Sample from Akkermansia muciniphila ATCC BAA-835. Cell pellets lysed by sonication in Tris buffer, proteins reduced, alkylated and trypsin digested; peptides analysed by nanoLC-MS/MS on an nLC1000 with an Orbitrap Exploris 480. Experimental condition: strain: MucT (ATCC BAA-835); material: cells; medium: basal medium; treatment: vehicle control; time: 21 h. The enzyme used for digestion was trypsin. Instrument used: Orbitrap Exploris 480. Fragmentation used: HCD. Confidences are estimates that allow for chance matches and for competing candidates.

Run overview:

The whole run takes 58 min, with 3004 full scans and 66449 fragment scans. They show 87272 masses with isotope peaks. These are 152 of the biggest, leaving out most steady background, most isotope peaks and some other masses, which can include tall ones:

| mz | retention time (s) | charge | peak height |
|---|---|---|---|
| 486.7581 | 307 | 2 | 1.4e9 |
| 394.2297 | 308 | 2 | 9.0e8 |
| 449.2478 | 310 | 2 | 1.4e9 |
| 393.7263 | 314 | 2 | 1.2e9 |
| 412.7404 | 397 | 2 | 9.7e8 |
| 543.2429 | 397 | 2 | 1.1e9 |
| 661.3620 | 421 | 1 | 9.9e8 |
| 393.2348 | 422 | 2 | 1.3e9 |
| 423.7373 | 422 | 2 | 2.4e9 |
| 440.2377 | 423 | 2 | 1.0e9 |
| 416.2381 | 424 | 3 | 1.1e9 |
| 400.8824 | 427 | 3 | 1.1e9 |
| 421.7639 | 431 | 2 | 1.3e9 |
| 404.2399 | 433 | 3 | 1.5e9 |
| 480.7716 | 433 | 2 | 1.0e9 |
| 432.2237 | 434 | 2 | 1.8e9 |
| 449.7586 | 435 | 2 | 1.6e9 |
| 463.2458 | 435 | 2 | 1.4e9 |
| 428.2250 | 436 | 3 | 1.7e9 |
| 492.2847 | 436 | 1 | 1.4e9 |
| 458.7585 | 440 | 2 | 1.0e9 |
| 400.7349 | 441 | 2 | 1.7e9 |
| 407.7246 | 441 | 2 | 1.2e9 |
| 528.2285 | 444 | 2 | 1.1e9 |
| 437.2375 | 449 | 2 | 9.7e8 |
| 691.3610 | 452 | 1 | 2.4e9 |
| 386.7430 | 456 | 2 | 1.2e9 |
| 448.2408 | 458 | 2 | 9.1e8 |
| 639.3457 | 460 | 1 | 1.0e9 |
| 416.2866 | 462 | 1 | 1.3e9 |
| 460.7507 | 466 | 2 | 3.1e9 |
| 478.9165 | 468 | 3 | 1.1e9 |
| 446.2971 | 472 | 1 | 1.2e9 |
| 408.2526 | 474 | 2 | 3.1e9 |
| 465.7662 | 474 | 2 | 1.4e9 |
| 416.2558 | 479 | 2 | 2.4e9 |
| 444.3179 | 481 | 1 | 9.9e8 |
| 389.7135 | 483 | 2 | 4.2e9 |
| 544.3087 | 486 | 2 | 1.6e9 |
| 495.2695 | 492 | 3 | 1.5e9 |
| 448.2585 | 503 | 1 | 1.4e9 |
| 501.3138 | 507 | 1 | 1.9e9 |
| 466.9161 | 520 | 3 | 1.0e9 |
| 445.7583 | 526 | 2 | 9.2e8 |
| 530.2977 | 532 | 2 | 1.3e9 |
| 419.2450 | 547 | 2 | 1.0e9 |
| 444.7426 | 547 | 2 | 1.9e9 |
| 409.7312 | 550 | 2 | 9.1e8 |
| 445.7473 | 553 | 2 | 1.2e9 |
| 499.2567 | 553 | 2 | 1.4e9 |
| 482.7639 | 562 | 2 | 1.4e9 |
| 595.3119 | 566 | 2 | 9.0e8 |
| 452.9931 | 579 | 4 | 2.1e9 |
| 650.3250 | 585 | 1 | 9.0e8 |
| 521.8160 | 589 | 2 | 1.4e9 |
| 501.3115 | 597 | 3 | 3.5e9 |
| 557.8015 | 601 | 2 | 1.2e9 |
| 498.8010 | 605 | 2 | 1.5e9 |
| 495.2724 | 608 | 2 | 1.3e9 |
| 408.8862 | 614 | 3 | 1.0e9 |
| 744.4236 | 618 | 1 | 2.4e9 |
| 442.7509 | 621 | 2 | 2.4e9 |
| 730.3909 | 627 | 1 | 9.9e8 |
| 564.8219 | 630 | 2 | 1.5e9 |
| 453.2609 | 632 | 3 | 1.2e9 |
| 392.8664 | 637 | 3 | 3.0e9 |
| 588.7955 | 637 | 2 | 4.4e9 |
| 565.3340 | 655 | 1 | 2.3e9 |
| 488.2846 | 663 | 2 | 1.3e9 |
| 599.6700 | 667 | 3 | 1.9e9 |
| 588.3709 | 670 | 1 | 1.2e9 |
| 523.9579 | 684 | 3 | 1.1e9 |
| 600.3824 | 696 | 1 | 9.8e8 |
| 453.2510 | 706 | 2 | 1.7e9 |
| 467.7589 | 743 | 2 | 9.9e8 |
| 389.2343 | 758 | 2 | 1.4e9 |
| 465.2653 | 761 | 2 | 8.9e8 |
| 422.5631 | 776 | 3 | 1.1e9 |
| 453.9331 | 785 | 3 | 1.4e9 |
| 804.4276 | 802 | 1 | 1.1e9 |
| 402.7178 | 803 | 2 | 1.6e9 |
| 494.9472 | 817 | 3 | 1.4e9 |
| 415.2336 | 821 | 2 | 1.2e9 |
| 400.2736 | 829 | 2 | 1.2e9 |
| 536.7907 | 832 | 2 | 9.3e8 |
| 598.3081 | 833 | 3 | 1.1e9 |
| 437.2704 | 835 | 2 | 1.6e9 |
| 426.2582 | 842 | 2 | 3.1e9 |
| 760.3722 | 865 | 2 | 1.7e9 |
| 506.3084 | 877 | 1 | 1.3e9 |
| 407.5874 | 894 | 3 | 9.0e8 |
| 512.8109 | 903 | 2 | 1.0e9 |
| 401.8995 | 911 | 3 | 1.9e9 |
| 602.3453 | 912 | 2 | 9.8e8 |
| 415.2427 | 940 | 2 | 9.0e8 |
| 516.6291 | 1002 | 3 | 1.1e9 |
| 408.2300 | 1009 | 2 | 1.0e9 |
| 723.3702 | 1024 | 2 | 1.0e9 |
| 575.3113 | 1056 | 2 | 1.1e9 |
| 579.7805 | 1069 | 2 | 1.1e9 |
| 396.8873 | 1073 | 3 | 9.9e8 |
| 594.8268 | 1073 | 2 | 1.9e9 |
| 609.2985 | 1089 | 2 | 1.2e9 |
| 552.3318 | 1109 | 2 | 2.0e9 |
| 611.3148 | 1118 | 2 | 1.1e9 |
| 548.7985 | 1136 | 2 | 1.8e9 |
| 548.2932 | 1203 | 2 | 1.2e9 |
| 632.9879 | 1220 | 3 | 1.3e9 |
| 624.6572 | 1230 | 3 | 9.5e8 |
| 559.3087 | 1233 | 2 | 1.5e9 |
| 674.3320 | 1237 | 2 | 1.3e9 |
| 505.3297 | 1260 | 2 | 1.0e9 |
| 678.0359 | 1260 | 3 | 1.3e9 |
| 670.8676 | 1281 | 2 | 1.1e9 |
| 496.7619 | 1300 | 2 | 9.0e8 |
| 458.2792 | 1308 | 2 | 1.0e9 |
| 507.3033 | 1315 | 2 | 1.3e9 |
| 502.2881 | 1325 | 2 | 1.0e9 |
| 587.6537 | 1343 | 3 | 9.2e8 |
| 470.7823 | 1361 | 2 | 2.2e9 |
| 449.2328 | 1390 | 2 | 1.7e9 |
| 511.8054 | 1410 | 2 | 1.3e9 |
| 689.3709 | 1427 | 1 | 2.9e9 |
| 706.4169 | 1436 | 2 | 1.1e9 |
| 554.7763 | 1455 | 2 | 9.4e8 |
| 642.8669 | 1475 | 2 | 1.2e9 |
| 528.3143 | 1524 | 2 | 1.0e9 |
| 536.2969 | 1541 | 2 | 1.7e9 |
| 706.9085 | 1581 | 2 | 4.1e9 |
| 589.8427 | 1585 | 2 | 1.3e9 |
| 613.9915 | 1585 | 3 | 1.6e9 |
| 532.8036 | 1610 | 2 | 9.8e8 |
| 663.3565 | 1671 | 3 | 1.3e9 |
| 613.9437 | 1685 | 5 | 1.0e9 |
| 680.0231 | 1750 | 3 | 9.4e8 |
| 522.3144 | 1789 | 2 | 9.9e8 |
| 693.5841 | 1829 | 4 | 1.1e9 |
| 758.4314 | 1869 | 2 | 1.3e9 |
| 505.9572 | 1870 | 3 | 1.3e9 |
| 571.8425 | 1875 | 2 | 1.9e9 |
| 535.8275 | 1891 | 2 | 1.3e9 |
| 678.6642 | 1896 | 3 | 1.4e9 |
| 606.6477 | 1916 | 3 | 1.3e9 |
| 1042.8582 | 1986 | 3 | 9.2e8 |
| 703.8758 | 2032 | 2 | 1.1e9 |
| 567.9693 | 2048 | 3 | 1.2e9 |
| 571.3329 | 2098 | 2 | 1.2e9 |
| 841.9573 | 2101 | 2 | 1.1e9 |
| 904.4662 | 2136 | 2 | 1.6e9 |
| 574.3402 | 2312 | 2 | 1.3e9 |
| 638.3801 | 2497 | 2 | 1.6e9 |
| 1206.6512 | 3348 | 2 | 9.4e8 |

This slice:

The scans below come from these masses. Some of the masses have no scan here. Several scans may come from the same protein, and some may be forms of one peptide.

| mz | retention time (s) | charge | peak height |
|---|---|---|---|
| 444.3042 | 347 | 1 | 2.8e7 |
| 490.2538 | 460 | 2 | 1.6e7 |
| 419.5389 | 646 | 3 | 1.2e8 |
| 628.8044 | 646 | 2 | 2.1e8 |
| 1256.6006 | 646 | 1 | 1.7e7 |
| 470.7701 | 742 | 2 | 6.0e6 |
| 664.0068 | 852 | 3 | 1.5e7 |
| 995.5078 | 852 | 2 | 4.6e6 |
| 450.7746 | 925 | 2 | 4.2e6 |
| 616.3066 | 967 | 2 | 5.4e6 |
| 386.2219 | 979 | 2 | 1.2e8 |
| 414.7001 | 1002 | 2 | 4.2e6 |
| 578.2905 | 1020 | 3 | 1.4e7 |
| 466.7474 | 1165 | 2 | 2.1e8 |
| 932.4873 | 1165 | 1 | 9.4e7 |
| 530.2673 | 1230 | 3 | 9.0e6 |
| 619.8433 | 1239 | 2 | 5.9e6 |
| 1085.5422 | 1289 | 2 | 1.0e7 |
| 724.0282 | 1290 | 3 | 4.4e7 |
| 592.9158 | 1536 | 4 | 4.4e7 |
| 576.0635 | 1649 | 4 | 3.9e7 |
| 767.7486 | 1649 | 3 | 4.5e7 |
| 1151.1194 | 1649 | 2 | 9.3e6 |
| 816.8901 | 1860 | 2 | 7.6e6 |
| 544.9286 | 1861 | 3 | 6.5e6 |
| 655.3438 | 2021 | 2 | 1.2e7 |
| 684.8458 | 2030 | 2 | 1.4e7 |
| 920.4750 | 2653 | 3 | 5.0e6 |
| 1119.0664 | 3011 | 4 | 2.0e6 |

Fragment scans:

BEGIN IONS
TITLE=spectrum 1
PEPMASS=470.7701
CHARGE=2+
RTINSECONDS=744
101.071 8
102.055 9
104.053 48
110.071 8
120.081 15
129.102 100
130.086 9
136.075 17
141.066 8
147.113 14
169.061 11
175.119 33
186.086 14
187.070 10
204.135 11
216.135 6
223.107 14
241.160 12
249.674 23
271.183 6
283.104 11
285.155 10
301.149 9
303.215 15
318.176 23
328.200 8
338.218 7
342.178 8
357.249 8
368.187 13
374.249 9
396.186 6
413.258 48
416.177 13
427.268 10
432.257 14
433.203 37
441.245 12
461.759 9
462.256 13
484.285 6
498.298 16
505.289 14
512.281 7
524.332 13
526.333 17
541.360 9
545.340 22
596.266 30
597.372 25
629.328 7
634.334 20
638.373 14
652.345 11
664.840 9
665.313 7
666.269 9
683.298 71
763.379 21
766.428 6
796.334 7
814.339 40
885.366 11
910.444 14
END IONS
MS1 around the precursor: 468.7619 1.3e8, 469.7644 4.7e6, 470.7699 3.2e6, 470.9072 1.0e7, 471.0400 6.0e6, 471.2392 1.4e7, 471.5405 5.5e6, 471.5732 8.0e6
Proposed peptides: {"DAVNPLRR": 0.75}
Peak labels: 175.119 (y1+) | 541.360 (y4+) | 271.183 (y4++) | 328.200 (y5++) | 413.258 (y7++) | 187.070 (b2+) | 766.428 (b7+) | 524.332 (y4-NH3+) | 638.373 (y5-NH3+) | 169.061 (b2-H2O+) | 461.759 (p-H2O++) | 462.256 (p-NH3++)
Looks chimeric with: IKGQVAMSYDNGK, charge 3, m/z 470.91; its peaks: 147.113 (y1+) | 204.135 (y2+) | 318.176 (y3+) | 427.268 (b4+) | 433.203 (y4+) | 526.333 (b5+) | 596.266 (y5+) | 597.372 (b6+) | 683.298 (y6+) | 814.339 (y7+)

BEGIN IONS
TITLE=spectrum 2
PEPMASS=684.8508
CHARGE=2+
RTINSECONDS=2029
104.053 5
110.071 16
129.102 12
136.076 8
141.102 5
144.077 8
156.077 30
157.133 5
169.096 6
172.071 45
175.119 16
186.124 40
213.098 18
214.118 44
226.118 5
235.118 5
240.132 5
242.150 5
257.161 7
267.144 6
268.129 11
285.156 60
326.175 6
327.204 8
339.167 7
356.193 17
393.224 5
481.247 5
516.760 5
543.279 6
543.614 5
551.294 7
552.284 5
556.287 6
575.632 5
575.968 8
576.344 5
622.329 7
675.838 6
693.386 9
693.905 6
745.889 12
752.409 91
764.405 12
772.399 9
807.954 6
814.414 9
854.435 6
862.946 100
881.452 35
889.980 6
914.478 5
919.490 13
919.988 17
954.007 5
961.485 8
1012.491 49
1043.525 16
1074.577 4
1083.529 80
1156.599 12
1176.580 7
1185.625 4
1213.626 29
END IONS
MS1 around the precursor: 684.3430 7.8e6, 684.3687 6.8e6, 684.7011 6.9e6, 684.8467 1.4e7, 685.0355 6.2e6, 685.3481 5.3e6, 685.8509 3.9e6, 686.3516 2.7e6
Proposed peptides: {"NGLAMEPVYAFR isolated at M+1": 0.90}
Peak labels: 175.119 (y1+) | 393.224 (y3+) | 556.287 (y4+) | 752.409 (y6+) | 881.452 (y7+) | 1012.491 (y8+) | 1083.529 (y9+) | 172.071 (b2+) | 285.156 (b3+) | 356.193 (b4+) | 267.144 (b3-H2O+) | 268.129 (b3-NH3+) | 339.167 (b4-NH3+) | 144.077 (a2+) | 257.161 (a3+) | 242.150 (GLA internal) | 481.247 (VYAF internal) | 104.053 (imm M) | 136.076 (imm Y)
Looks chimeric with: NVIPHAVRDVADAAAAFSAR, charge 3, m/z 684.37; its peaks: 214.118 (b2+) | 327.204 (b3+) | 551.294 (y5+) | 622.329 (y6+) | 764.405 (y8+)

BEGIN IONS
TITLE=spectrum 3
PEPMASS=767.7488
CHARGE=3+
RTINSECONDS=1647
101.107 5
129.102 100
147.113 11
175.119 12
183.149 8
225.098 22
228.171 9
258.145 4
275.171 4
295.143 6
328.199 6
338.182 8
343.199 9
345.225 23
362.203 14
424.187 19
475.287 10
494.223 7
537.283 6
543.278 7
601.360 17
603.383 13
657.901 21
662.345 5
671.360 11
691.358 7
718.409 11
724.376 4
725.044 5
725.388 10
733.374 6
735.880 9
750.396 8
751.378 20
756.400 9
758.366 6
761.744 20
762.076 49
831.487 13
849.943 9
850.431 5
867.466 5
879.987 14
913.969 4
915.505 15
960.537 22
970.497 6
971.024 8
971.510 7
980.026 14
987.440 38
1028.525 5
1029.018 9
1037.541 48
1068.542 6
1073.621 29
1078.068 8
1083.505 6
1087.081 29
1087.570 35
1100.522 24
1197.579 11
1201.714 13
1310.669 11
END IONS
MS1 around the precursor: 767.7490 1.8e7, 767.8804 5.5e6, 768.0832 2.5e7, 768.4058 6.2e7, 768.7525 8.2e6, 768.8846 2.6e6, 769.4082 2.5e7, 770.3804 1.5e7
Proposed peptides: {"KVDEASQNDIKLELDKLSQK": 0.99}
Peak labels: 147.113 (y1+) | 275.171 (y2+) | 362.203 (y3+) | 475.287 (y4+) | 603.383 (y5+) | 718.409 (y6+) | 831.487 (y7+) | 960.537 (y8+) | 1073.621 (y9+) | 1201.714 (y10+) | 601.360 (y10++) | 657.901 (y11++) | 879.987 (y15++) | 915.505 (y16++) | 980.026 (y17++) | 1037.541 (y18++) | 1087.081 (y19++) | 228.171 (b2+) | 343.199 (b3+) | 543.278 (b5+) | 758.366 (b7+) | 987.440 (b9+) | 494.223 (b9++) | 1100.522 (b10+) | 671.360 (b12++) | 735.880 (b13++) | 849.943 (b15++) | 913.969 (b16++) | 1078.068 (b19++) | 129.102 (y1-H2O+) | 258.145 (y2-NH3+) | 971.024 (y17-H2O++) | 971.510 (y17-NH3++) | 1028.525 (y18-H2O++) | 1029.018 (y18-NH3++) | 1083.505 (b10-NH3+) | 662.345 (b12-H2O++) | 101.107 (a1+) | 761.744 (p-H2O+++) | 762.076 (p-NH3+++)
Looks chimeric with: SHLENSPYLEAFK, charge 2, m/z 767.88; its peaks: 225.098 (b2+) | 338.182 (b3+) | 867.466 (y7+) | 1068.542 (y9+) | 1197.579 (y10+) | 1310.669 (y11+)

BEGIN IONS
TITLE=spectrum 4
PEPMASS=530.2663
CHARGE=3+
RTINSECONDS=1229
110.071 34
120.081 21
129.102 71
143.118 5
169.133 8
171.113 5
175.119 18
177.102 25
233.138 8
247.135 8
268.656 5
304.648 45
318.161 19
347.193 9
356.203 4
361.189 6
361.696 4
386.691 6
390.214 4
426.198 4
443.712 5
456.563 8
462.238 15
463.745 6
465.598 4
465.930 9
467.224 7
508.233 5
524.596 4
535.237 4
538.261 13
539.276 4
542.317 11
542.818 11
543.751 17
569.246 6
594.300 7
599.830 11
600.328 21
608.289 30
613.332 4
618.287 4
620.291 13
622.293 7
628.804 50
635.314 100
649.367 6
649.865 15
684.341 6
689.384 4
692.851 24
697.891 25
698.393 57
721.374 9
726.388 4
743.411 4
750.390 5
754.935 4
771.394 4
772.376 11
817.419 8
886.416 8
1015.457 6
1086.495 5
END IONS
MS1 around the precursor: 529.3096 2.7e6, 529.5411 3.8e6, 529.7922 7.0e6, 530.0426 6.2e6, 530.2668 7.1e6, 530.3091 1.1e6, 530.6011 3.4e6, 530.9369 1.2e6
Proposed peptides: {"GFKGLAENHPAYER": 0.99}
Peak labels: 175.119 (y1+) | 467.224 (y3+) | 538.261 (y4+) | 635.314 (y5+) | 318.161 (y5++) | 772.376 (y6+) | 386.691 (y6++) | 886.416 (y7+) | 443.712 (y7++) | 1015.457 (y8+) | 508.233 (y8++) | 1086.495 (y9+) | 543.751 (y9++) | 628.804 (y11++) | 692.851 (y12++) | 462.238 (y12+++) | 390.214 (b4+) | 817.419 (b8+) | 618.287 (y5-NH3+) | 535.237 (y9-NH3++) | 620.291 (y11-NH3++) | 684.341 (y12-NH3++) | 177.102 (a2+) | 524.596 (p-NH3+++) | 143.118 (GL-CO internal) | 171.113 (GL internal) | 110.071 (imm H) | 120.081 (imm F)

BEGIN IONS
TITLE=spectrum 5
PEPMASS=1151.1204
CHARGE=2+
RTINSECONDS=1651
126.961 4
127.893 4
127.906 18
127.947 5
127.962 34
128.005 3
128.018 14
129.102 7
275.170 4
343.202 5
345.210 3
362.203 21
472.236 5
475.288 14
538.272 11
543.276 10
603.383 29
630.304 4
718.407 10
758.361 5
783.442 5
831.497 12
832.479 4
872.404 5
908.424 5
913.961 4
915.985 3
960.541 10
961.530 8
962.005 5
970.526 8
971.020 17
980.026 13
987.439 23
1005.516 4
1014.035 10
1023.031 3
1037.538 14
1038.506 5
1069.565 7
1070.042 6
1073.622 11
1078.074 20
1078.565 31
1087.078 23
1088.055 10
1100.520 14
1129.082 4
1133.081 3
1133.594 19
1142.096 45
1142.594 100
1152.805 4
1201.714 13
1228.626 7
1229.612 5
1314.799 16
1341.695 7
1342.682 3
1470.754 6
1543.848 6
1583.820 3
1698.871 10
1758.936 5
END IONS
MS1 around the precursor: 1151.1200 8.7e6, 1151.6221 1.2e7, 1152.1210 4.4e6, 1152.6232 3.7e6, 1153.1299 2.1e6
The same neutral mass as scan 3, at another charge and at about the same time. Shared peaks include that scan's y6+, y7+, y8+, y9+, y10+, y17++, y18++ and y19++.
Proposed peptides: {"KVDEASQNDIKLELDKLSQK": 0.99}
Peak labels: 275.170 (y2+) | 362.203 (y3+) | 475.288 (y4+) | 603.383 (y5+) | 718.407 (y6+) | 831.497 (y7+) | 960.541 (y8+) | 1073.622 (y9+) | 1201.714 (y10+) | 1314.799 (y11+) | 1543.848 (y13+) | 1758.936 (y15+) | 980.026 (y17++) | 1037.538 (y18++) | 1087.078 (y19++) | 343.202 (b3+) | 472.236 (b4+) | 543.276 (b5+) | 630.304 (b6+) | 758.361 (b7+) | 872.404 (b8+) | 987.439 (b9+) | 1100.520 (b10+) | 1228.626 (b11+) | 1341.695 (b12+) | 1470.754 (b13+) | 1583.820 (b14+) | 1698.871 (b15+) | 913.961 (b16++) | 970.526 (b17++) | 1014.035 (b18++) | 1078.074 (b19++) | 129.102 (y1-H2O+) | 971.020 (y17-H2O++) | 1078.565 (y19-NH3++) | 961.530 (b17-H2O++) | 962.005 (b17-NH3++) | 1005.516 (b18-NH3++) | 1069.565 (b19-NH3++) | 1142.096 (p-H2O++) | 1142.594 (p-NH3++)

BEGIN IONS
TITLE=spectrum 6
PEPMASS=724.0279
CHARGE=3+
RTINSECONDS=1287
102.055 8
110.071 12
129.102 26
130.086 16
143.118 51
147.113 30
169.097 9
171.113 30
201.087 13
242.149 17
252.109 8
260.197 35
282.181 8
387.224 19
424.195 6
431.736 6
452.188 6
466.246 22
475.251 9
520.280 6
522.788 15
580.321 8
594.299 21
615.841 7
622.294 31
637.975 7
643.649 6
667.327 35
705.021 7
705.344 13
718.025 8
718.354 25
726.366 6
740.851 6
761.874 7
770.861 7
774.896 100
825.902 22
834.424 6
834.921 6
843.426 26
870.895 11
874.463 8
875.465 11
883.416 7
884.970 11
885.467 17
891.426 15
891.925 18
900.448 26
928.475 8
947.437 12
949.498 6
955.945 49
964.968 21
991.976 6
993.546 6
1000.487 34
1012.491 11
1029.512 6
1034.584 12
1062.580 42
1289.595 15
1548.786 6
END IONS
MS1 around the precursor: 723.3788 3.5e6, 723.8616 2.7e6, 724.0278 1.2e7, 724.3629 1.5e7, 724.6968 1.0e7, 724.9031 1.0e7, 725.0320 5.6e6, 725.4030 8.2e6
Proposed peptides: {"GLAENHPAYERGNIQMELK": 0.99}
Peak labels: 147.113 (y1+) | 260.197 (y2+) | 520.280 (y4+) | 875.465 (y7+) | 726.366 (y12++) | 1548.786 (y13+) | 774.896 (y13++) | 843.426 (y14++) | 900.448 (y15++) | 964.968 (y16++) | 643.649 (y16+++) | 1000.487 (y17++) | 667.327 (y17+++) | 705.021 (y18+++) | 171.113 (b2+) | 242.149 (b3+) | 622.294 (b6+) | 761.874 (b14++) | 825.902 (b15++) | 891.426 (b16++) | 955.945 (b17++) | 1012.491 (b18++) | 129.102 (y1-H2O+) | 130.086 (y1-NH3+) | 834.424 (y14-H2O++) | 891.925 (y15-NH3++) | 991.976 (y17-NH3++) | 947.437 (b17-NH3++) | 143.118 (a2+) | 594.299 (a6+) | 718.025 (p-H2O+++) | 718.354 (p-NH3+++) | 169.097 (PA internal) | 201.087 (AE internal) | 252.109 (NH internal) | 452.188 (AENH internal) | 102.055 (imm E) | 110.071 (imm H) | 834.921 (y14-H2O++ iso1)

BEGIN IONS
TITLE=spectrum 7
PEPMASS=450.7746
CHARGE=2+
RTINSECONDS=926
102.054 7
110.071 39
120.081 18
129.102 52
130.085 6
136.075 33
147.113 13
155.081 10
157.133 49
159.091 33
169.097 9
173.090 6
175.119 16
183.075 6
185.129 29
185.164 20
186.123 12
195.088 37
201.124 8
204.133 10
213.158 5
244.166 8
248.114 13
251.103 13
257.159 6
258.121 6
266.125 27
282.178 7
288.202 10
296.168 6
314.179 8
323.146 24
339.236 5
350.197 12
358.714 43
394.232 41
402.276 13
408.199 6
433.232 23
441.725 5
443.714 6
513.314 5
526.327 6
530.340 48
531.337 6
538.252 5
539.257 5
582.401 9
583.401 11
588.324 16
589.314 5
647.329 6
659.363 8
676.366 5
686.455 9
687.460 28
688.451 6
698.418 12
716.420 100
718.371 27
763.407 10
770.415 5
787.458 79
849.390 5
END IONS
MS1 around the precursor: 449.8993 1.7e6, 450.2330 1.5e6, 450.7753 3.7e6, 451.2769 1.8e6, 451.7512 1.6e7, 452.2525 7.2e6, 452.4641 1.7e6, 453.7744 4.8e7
Proposed peptides: {"IAWQVRK": 0.99}
Peak labels: 147.113 (y1+) | 530.340 (y4+) | 716.420 (y5+) | 358.714 (y5++) | 787.458 (y6+) | 394.232 (y6++) | 185.129 (b2+) | 129.102 (y1-H2O+) | 130.085 (y1-NH3+) | 513.314 (y4-NH3+) | 257.159 (y4-NH3++) | 350.197 (y5-NH3++) | 157.133 (a2+) | 159.091 (imm W)

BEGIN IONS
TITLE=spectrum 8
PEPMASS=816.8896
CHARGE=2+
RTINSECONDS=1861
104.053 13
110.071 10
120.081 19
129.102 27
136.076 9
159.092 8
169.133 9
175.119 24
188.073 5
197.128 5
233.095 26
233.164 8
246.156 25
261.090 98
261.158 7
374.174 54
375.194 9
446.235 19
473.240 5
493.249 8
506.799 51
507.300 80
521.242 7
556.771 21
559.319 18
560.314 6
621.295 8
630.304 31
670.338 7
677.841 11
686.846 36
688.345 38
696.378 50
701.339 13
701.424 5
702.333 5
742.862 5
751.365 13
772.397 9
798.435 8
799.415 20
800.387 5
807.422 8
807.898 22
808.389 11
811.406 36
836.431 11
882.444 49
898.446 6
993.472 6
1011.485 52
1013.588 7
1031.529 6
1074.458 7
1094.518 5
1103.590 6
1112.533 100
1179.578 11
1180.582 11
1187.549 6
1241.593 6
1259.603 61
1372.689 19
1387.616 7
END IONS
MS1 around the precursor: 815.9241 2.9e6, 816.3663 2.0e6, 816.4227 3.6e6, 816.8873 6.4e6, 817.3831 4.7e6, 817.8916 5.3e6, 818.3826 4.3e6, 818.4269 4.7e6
Proposed peptides: {"MELFTEADHLAEAR": 0.99}
Peak labels: 175.119 (y1+) | 246.156 (y2+) | 446.235 (y4+) | 559.319 (y5+) | 696.378 (y6+) | 811.406 (y7+) | 882.444 (y8+) | 1011.485 (y9+) | 1112.533 (y10+) | 556.771 (y10++) | 1259.603 (y11+) | 630.304 (y11++) | 1372.689 (y12+) | 686.846 (y12++) | 751.365 (y13++) | 261.090 (b2+) | 374.174 (b3+) | 521.242 (b4+) | 1074.458 (b9+) | 1187.549 (b10+) | 1387.616 (b12+) | 993.472 (y9-H2O+) | 1094.518 (y10-H2O+) | 1241.593 (y11-H2O+) | 621.295 (y11-H2O++) | 677.841 (y12-H2O++) | 233.095 (a2+) | 493.249 (a4+) | 233.164 (LF-CO internal) | 261.158 (LF internal) | 104.053 (imm M) | 110.071 (imm H) | 120.081 (imm F)

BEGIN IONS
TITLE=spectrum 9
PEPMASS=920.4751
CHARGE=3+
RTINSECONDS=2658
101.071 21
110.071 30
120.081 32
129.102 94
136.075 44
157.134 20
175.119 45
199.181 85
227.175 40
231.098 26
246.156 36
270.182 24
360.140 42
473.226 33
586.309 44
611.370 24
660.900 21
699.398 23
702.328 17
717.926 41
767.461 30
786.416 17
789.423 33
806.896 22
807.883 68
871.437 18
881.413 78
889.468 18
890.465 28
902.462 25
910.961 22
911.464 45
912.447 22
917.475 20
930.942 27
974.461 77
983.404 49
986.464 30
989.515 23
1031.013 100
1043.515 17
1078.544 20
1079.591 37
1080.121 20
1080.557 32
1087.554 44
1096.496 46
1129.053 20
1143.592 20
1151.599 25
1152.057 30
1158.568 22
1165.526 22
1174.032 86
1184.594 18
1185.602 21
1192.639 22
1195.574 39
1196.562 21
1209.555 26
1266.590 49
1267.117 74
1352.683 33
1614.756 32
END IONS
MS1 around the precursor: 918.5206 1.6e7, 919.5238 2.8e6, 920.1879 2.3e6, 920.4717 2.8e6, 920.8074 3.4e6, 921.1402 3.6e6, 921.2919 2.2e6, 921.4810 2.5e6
Proposed peptides: {"LITEEILSVFPNHAVLGEEGYTGDR": 0.90}
Peak labels: 175.119 (y1+) | 983.404 (y9+) | 1096.496 (y10+) | 1195.574 (y11+) | 1266.590 (y12+) | 702.328 (y13++) | 1614.756 (y15+) | 807.883 (y15++) | 881.413 (y16++) | 930.942 (y17++) | 974.461 (y18++) | 1031.013 (y19++) | 1087.554 (y20++) | 1152.057 (y21++) | 1267.117 (y23++) | 227.175 (b2+) | 586.309 (b5+) | 699.398 (b6+) | 1078.544 (y20-H2O++) | 199.181 (a2+) | 231.098 (TE internal) | 270.182 (VLG internal) | 360.140 (TEE internal) | 473.226 (ITEE internal) | 110.071 (imm H) | 120.081 (imm F) | 136.075 (imm Y)

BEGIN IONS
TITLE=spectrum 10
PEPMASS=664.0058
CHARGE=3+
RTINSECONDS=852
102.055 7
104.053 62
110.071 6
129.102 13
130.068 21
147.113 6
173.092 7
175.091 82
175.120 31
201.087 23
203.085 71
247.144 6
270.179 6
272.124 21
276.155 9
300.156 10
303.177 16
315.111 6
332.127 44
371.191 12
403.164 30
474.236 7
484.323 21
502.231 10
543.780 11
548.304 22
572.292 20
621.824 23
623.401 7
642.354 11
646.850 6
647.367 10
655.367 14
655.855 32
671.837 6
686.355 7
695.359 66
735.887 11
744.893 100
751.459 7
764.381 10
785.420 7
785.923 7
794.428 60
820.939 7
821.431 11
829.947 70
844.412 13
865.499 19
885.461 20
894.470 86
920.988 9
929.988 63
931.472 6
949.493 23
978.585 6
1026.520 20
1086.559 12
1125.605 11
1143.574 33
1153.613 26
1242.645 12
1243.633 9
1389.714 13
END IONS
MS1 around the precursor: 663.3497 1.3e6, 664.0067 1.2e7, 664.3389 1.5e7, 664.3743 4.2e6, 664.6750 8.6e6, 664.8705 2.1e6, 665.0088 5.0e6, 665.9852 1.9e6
Proposed peptides: {"MAEAVVFVGHGKTDGSKEK": 0.99}
Peak labels: 147.113 (y1+) | 276.155 (y2+) | 548.304 (y5+) | 764.381 (y7+) | 949.493 (y9+) | 1086.559 (y10+) | 543.780 (y10++) | 1143.574 (y11+) | 572.292 (y11++) | 1242.645 (y12+) | 621.824 (y12++) | 1389.714 (y13+) | 695.359 (y13++) | 744.893 (y14++) | 794.428 (y15++) | 829.947 (y16++) | 894.470 (y17++) | 929.988 (y18++) | 203.085 (b2+) | 332.127 (b3+) | 403.164 (b4+) | 502.231 (b5+) | 129.102 (y1-H2O+) | 130.068 (y2-NH3++) | 686.355 (y13-H2O++) | 735.887 (y14-H2O++) | 785.420 (y15-H2O++) | 820.939 (y16-H2O++) | 821.431 (y16-NH3++) | 885.461 (y17-H2O++) | 920.988 (y18-H2O++) | 175.091 (a2+) | 474.236 (a5+) | 173.092 (AE-CO internal) | 201.087 (AE internal) | 247.144 (VF internal) | 270.179 (AVV internal) | 272.124 (AEA internal) | 300.156 (EAV internal) | 371.191 (AEAV internal) | 102.055 (imm E) | 104.053 (imm M) | 110.071 (imm H) | 785.923 (y15-H2O++ iso1)

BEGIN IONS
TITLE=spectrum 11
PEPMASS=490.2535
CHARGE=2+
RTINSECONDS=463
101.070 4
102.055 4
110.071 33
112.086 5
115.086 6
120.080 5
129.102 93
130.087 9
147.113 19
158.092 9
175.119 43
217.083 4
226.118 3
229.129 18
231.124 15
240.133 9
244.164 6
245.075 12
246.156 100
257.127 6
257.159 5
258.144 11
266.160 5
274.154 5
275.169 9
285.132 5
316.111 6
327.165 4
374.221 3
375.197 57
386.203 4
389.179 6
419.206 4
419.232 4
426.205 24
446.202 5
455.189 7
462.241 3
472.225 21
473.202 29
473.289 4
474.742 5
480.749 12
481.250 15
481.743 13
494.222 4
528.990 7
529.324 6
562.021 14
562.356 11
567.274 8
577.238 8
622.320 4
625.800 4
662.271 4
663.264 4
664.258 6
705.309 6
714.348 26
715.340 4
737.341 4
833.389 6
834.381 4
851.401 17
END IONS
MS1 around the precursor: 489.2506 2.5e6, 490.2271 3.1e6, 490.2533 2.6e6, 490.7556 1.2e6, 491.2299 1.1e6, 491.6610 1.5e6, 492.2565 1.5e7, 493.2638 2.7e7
Proposed peptides: {"KHFYEQK": 0.99}
Peak labels: 147.113 (y1+) | 275.169 (y2+) | 567.274 (y4+) | 714.348 (y5+) | 851.401 (y6+) | 426.205 (y6++) | 266.160 (b2+) | 833.389 (b6+) | 129.102 (y1-H2O+) | 130.087 (y1-NH3+) | 257.159 (y2-H2O+) | 258.144 (y2-NH3+) | 386.203 (y3-H2O+) | 834.381 (y6-NH3+) | 481.250 (p-H2O++) | 481.743 (p-NH3++) | 577.238 (HFYE internal) | 101.070 (imm Q) | 102.055 (imm E) | 110.071 (imm H) | 120.080 (imm F)

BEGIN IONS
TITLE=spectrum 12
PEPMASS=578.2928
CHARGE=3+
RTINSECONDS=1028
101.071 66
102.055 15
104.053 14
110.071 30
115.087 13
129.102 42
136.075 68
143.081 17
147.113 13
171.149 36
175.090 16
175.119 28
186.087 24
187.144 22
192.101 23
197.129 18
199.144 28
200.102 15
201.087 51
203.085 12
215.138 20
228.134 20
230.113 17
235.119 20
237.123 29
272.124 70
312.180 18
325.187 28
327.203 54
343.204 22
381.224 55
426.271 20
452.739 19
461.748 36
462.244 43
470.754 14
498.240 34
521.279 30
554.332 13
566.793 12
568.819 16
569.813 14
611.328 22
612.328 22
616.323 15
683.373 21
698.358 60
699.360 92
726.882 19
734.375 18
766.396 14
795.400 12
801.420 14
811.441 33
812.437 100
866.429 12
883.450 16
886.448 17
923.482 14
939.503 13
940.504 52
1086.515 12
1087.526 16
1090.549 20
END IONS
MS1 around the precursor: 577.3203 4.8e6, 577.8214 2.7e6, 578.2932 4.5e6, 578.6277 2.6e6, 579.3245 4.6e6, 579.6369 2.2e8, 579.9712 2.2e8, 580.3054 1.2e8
Relative to scan 10, this peptide measures about 257.14 Da lighter. Shared peaks include scan 10's b2+ and y1+. Shifted by that mass, divided by the ion's charge: scan 10's y11+ to 886.448 (y9+ here), y13++ to 566.793 (y11++ here), y14++ to 616.323 (y12++ here), y18++ to 801.420 (y16++ here).
Proposed peptides: {"MAEAVVFVGHGKTDGSK": 0.90}
Peak labels: 147.113 (y1+) | 886.448 (y9+) | 566.793 (y11++) | 616.323 (y12++) | 801.420 (y16++) | 203.085 (b2+) | 129.102 (y1-H2O+) | 175.090 (a2+) | 102.055 (imm E) | 104.053 (imm M) | 110.071 (imm H)
Looks chimeric with: LTQLSLGEHR, charge 2, m/z 577.32; its peaks: 175.119 (y1+) | 215.138 (b2+) | 312.180 (y2+) | 498.240 (y4+) | 611.328 (y5+) | 698.358 (y6+) | 811.441 (y7+) | 939.503 (y8+)

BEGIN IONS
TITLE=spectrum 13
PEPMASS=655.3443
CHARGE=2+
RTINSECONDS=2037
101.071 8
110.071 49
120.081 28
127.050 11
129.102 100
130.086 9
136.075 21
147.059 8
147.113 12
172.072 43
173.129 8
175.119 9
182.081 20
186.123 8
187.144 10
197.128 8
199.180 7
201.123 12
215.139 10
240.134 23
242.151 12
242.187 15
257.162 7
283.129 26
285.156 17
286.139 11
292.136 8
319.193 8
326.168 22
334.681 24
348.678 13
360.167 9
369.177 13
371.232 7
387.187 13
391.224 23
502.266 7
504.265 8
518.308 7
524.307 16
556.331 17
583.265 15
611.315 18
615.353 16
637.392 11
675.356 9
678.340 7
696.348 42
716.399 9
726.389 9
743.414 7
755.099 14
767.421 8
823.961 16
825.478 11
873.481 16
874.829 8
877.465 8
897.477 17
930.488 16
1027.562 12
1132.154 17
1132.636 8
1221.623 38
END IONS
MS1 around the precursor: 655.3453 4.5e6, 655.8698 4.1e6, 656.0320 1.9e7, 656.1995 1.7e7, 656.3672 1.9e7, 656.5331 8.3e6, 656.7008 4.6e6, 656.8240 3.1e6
Proposed peptides: {"GNIQMELKITY": 0.99}
Peak labels: 182.081 (y1+) | 283.129 (y2+) | 524.307 (y4+) | 637.392 (y5+) | 897.477 (y7+) | 172.072 (b2+) | 285.156 (b3+) | 1027.562 (b9+) | 504.265 (y8-H2O++) | 257.162 (a3+) | 502.266 (MELK internal) | 101.071 (imm Q) | 136.075 (imm Y)

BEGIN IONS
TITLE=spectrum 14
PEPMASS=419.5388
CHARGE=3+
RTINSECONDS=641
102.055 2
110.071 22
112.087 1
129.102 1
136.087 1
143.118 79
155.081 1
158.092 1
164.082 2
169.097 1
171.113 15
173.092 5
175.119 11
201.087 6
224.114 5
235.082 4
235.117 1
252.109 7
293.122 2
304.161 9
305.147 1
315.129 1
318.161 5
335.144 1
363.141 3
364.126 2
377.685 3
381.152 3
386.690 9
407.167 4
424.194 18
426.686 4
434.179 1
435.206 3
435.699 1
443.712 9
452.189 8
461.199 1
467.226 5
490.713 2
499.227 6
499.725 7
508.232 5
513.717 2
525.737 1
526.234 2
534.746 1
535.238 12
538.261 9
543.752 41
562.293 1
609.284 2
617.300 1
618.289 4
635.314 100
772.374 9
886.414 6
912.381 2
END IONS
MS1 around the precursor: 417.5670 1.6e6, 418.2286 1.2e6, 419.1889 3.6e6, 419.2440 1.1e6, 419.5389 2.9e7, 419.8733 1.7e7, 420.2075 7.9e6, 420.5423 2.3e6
Compared with scan 4, this peptide measures about 332.18 Da lighter. Recurring here: that scan's y5+, y5++, y6+, y6++, y7+, y7++, y8++ and y9++.
Proposed peptides: {"GLAENHPAYER": 0.99}
Peak labels: 175.119 (y1+) | 304.161 (y2+) | 467.226 (y3+) | 538.261 (y4+) | 635.314 (y5+) | 318.161 (y5++) | 772.374 (y6+) | 386.690 (y6++) | 886.414 (y7+) | 443.712 (y7++) | 508.232 (y8++) | 543.752 (y9++) | 171.113 (b2+) | 158.092 (y1-NH3+) | 617.300 (y5-H2O+) | 618.289 (y5-NH3+) | 377.685 (y6-H2O++) | 499.227 (y8-H2O++) | 534.746 (y9-H2O++) | 535.238 (y9-NH3++) | 143.118 (a2+) | 169.097 (PA internal) | 173.092 (AE-CO internal) | 201.087 (AE internal) | 224.114 (NH-CO internal) | 235.117 (HP internal) | 252.109 (NH internal) | 315.129 (AEN internal) | 363.141 (ENH-H2O internal) | 381.152 (ENH internal) | 452.189 (AENH internal) | 461.199 (PAYE internal) | 102.055 (imm E) | 110.071 (imm H) | 112.087 (imm R-NH3) | 499.725 (y8-H2O++ iso1)

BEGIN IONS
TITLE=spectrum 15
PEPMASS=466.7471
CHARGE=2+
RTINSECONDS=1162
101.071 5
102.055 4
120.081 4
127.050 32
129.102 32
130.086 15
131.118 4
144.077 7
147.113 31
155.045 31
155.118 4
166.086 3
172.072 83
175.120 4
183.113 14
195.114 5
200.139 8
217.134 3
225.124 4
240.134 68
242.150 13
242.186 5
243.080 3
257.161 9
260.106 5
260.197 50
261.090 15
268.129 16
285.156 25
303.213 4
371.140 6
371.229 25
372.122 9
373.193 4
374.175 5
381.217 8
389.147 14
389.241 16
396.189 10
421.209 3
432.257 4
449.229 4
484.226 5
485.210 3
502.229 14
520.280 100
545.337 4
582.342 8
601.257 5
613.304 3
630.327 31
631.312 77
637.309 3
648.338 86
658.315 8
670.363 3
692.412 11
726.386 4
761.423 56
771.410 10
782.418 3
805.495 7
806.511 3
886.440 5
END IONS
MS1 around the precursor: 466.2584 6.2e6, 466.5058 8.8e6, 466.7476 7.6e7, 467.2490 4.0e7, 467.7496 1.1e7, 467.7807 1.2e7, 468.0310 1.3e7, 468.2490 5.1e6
Relative to scan 13, this peptide measures about 377.19 Da lighter. Shared peaks include scan 13's b2+ and b3+. Shifted by that mass: that scan's y4+ to 147.113 (y1+ here), y5+ to 260.197 (y2+ here), y7+ to 520.280 (y4+ here).
Proposed peptides: {"GNIQMELK": 0.99}
Peak labels: 147.113 (y1+) | 260.197 (y2+) | 389.241 (y3+) | 520.280 (y4+) | 648.338 (y5+) | 761.423 (y6+) | 381.217 (y6++) | 172.072 (b2+) | 285.156 (b3+) | 129.102 (y1-H2O+) | 130.086 (y1-NH3+) | 242.186 (y2-H2O+) | 371.229 (y3-H2O+) | 630.327 (y5-H2O+) | 631.312 (y5-NH3+) | 155.045 (b2-NH3+) | 268.129 (b3-NH3+) | 396.189 (b4-NH3+) | 144.077 (a2+) | 257.161 (a3+) | 242.150 (IQ internal) | 243.080 (ME-H2O internal) | 260.106 (QM internal) | 261.090 (ME internal) | 371.140 (QME-H2O internal) | 373.193 (IQM internal) | 374.175 (MEL internal) | 389.147 (QME internal) | 502.229 (IQME internal) | 101.071 (imm Q) | 102.055 (imm E)

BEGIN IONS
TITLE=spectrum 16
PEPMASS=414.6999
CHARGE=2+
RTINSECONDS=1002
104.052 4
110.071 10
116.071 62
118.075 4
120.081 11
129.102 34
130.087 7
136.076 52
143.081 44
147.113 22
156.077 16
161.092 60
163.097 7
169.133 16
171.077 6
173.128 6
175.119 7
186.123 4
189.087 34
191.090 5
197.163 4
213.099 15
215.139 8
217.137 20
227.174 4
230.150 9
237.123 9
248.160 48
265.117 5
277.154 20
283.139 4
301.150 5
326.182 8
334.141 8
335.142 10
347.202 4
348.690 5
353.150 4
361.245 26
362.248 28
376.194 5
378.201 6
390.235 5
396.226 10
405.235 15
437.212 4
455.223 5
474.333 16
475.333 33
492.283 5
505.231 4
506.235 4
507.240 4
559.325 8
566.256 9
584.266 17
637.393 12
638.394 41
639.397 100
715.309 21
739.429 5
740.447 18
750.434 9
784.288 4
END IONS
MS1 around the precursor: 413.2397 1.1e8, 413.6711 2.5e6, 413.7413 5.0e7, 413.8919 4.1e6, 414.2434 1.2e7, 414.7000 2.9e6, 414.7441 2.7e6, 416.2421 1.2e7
Proposed peptides: {"IMEELGH": 0.90}
Peak labels: 156.077 (y1+) | 213.099 (y2+) | 326.182 (y3+) | 455.223 (y4+) | 584.266 (y5+) | 715.309 (y6+) | 437.212 (y4-H2O+) | 566.256 (y5-H2O+) | 217.137 (a2+) | 104.052 (imm M) | 110.071 (imm H)

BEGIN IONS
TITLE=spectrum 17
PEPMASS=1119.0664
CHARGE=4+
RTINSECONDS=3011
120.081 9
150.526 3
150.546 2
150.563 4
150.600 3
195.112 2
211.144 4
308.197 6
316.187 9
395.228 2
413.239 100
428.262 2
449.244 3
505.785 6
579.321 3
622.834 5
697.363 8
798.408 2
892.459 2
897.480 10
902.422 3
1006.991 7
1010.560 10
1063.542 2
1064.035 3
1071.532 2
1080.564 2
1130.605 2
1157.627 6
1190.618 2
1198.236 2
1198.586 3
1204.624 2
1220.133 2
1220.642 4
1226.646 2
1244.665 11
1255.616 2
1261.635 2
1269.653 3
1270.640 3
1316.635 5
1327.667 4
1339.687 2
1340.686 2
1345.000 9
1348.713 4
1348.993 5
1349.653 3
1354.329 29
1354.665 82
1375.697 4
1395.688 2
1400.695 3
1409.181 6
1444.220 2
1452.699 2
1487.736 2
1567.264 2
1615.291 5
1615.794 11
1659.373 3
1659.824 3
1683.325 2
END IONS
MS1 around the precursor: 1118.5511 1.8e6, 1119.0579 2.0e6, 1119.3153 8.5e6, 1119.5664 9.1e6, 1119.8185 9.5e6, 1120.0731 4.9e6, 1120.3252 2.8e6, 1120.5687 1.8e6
Proposed peptides: none found

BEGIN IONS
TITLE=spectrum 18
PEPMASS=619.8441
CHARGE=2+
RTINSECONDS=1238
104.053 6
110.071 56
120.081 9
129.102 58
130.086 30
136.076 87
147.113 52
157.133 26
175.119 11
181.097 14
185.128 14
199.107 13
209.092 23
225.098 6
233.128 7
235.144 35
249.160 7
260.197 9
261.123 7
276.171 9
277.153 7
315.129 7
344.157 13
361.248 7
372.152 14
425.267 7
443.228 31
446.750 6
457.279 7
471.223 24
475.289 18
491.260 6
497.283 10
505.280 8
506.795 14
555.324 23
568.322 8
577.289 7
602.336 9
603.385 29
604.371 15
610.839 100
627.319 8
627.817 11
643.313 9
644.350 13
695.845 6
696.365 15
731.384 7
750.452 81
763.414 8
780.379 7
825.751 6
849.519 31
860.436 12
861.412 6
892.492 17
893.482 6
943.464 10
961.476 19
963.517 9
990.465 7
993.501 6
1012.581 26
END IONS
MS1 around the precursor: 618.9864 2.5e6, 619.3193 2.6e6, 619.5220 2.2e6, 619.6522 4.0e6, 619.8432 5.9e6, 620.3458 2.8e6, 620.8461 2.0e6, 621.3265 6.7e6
Proposed peptides: {"EPYVFKNTIK": 0.99}
Peak labels: 147.113 (y1+) | 260.197 (y2+) | 361.248 (y3+) | 475.289 (y4+) | 603.385 (y5+) | 750.452 (y6+) | 849.519 (y7+) | 425.267 (y7++) | 1012.581 (y8+) | 506.795 (y8++) | 555.324 (y9++) | 129.102 (y1-H2O+) | 130.086 (y1-NH3+) | 457.279 (y4-H2O+) | 209.092 (b2-H2O+) | 372.152 (b3-H2O+) | 471.223 (b4-H2O+) | 860.436 (b7-H2O+) | 861.412 (b7-NH3+) | 961.476 (b8-H2O+) | 199.107 (a2+) | 610.839 (p-H2O++) | 233.128 (PY-CO internal) | 261.123 (PY internal) | 276.171 (FK internal) | 491.260 (FKNT internal) | 120.081 (imm F) | 136.076 (imm Y)

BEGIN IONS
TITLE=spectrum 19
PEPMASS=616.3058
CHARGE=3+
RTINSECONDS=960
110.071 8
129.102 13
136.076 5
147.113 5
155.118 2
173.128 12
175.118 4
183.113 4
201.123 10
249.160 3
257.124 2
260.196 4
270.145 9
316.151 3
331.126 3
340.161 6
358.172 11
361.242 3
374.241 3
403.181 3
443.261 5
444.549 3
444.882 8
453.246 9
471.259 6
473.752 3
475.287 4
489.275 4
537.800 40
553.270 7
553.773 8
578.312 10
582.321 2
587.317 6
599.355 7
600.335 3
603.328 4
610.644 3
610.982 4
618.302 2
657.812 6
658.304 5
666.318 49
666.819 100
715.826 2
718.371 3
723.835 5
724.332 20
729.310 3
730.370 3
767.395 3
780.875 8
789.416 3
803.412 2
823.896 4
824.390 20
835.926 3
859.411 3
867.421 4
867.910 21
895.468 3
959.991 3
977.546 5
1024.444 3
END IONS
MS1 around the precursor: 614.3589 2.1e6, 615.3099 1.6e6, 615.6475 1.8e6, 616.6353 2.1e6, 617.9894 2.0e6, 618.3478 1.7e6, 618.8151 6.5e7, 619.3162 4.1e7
Proposed peptides: {"LSSLDPEGAASTDASNRR": 0.90}
Peak labels: 175.118 (y1+) | 603.328 (y5+) | 718.371 (y6+) | 553.270 (y11++) | 666.318 (y13++) | 723.835 (y14++) | 823.896 (y16++) | 867.421 (y17++) | 201.123 (b2+) | 657.812 (y13-NH3++) | 183.113 (b2-H2O+) | 270.145 (b3-H2O+) | 173.128 (a2+) | 316.151 (SLD internal) | 403.181 (SSLD internal) | 553.773 (y11++ iso1)

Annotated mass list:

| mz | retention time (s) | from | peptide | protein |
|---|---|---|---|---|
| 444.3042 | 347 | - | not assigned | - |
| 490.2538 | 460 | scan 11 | KHFYEQK | Inositol-1-monophosphatase (B2URI2) |
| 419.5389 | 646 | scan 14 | GLAENHPAYER | Transcriptional regulator, MarR family with acetyltransferase activity (B2UQD2) |
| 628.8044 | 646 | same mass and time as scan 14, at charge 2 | GLAENHPAYER | Transcriptional regulator, MarR family with acetyltransferase activity (B2UQD2) |
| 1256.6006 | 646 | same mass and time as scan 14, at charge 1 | GLAENHPAYER | Transcriptional regulator, MarR family with acetyltransferase activity (B2UQD2) |
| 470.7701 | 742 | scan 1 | DAVNPLRR (uncertain) | Esterase/lipase-like protein (B2UNY7), if the peptide is right |
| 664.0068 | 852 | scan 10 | MAEAVVFVGHGKTDGSKEK | Inositol-1-monophosphatase (B2URI2) |
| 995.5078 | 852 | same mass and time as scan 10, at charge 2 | MAEAVVFVGHGKTDGSKEK | Inositol-1-monophosphatase (B2URI2) |
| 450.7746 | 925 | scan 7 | IAWQVRK | Inositol-1-monophosphatase (B2URI2) |
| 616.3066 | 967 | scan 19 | LSSLDPEGAASTDASNRR | miaA |
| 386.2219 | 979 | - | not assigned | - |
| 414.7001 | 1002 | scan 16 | IMEELGH | miaA |
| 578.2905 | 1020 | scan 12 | MAEAVVFVGHGKTDGSK | Inositol-1-monophosphatase (B2URI2) |
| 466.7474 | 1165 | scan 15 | GNIQMELK | Transcriptional regulator, MarR family with acetyltransferase activity (B2UQD2) |
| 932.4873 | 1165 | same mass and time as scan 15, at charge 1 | GNIQMELK | Transcriptional regulator, MarR family with acetyltransferase activity (B2UQD2) |
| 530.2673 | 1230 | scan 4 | GFKGLAENHPAYER | Transcriptional regulator, MarR family with acetyltransferase activity (B2UQD2) |
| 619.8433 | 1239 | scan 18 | EPYVFKNTIK | Succinate dehydrogenase (Or fumarate reductase) cytochrome b subunit, b558 family (B2UQT0) |
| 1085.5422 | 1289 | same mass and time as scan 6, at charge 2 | GLAENHPAYERGNIQMELK | Transcriptional regulator, MarR family with acetyltransferase activity (B2UQD2) |
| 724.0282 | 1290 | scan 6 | GLAENHPAYERGNIQMELK | Transcriptional regulator, MarR family with acetyltransferase activity (B2UQD2) |
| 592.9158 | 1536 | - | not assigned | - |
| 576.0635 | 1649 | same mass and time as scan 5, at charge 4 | KVDEASQNDIKLELDKLSQK | Inositol-1-monophosphatase (B2URI2) |
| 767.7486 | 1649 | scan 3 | KVDEASQNDIKLELDKLSQK | Inositol-1-monophosphatase (B2URI2) |
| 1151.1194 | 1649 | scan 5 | KVDEASQNDIKLELDKLSQK | Inositol-1-monophosphatase (B2URI2) |
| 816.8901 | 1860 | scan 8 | MELFTEADHLAEAR | Esterase/lipase-like protein (B2UNY7) |
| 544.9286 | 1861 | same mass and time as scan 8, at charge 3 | MELFTEADHLAEAR | Esterase/lipase-like protein (B2UNY7) |
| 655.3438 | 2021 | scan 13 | GNIQMELKITY | Transcriptional regulator, MarR family with acetyltransferase activity (B2UQD2) |
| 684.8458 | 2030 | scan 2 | NGLAMEPVYAFR isolated at M+1 | ispG |
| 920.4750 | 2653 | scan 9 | LITEEILSVFPNHAVLGEEGYTGDR | Inositol-1-monophosphatase (B2URI2) |
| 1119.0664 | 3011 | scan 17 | not assigned | - |

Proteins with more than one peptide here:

- Scans 3, 5, 7, 9, 10, 11 and 12: 6 peptides of Inositol-1-monophosphatase (Amuc_1242, B2URI2). These scans cover residues 23-74, 147-165 and 173-179 of its 254 residues.
- Scans 4, 6, 13, 14 and 15: 5 peptides of Transcriptional regulator, MarR family with acetyltransferase activity (Amuc_0834, B2UQD2). These scans cover residues 294-318 of its 318 residues.
- Scans 16 and 19: 2 peptides of tRNA dimethylallyltransferase (miaA, B2UPK2). These scans cover residues 135-152 and 288-294 of its 294 residues.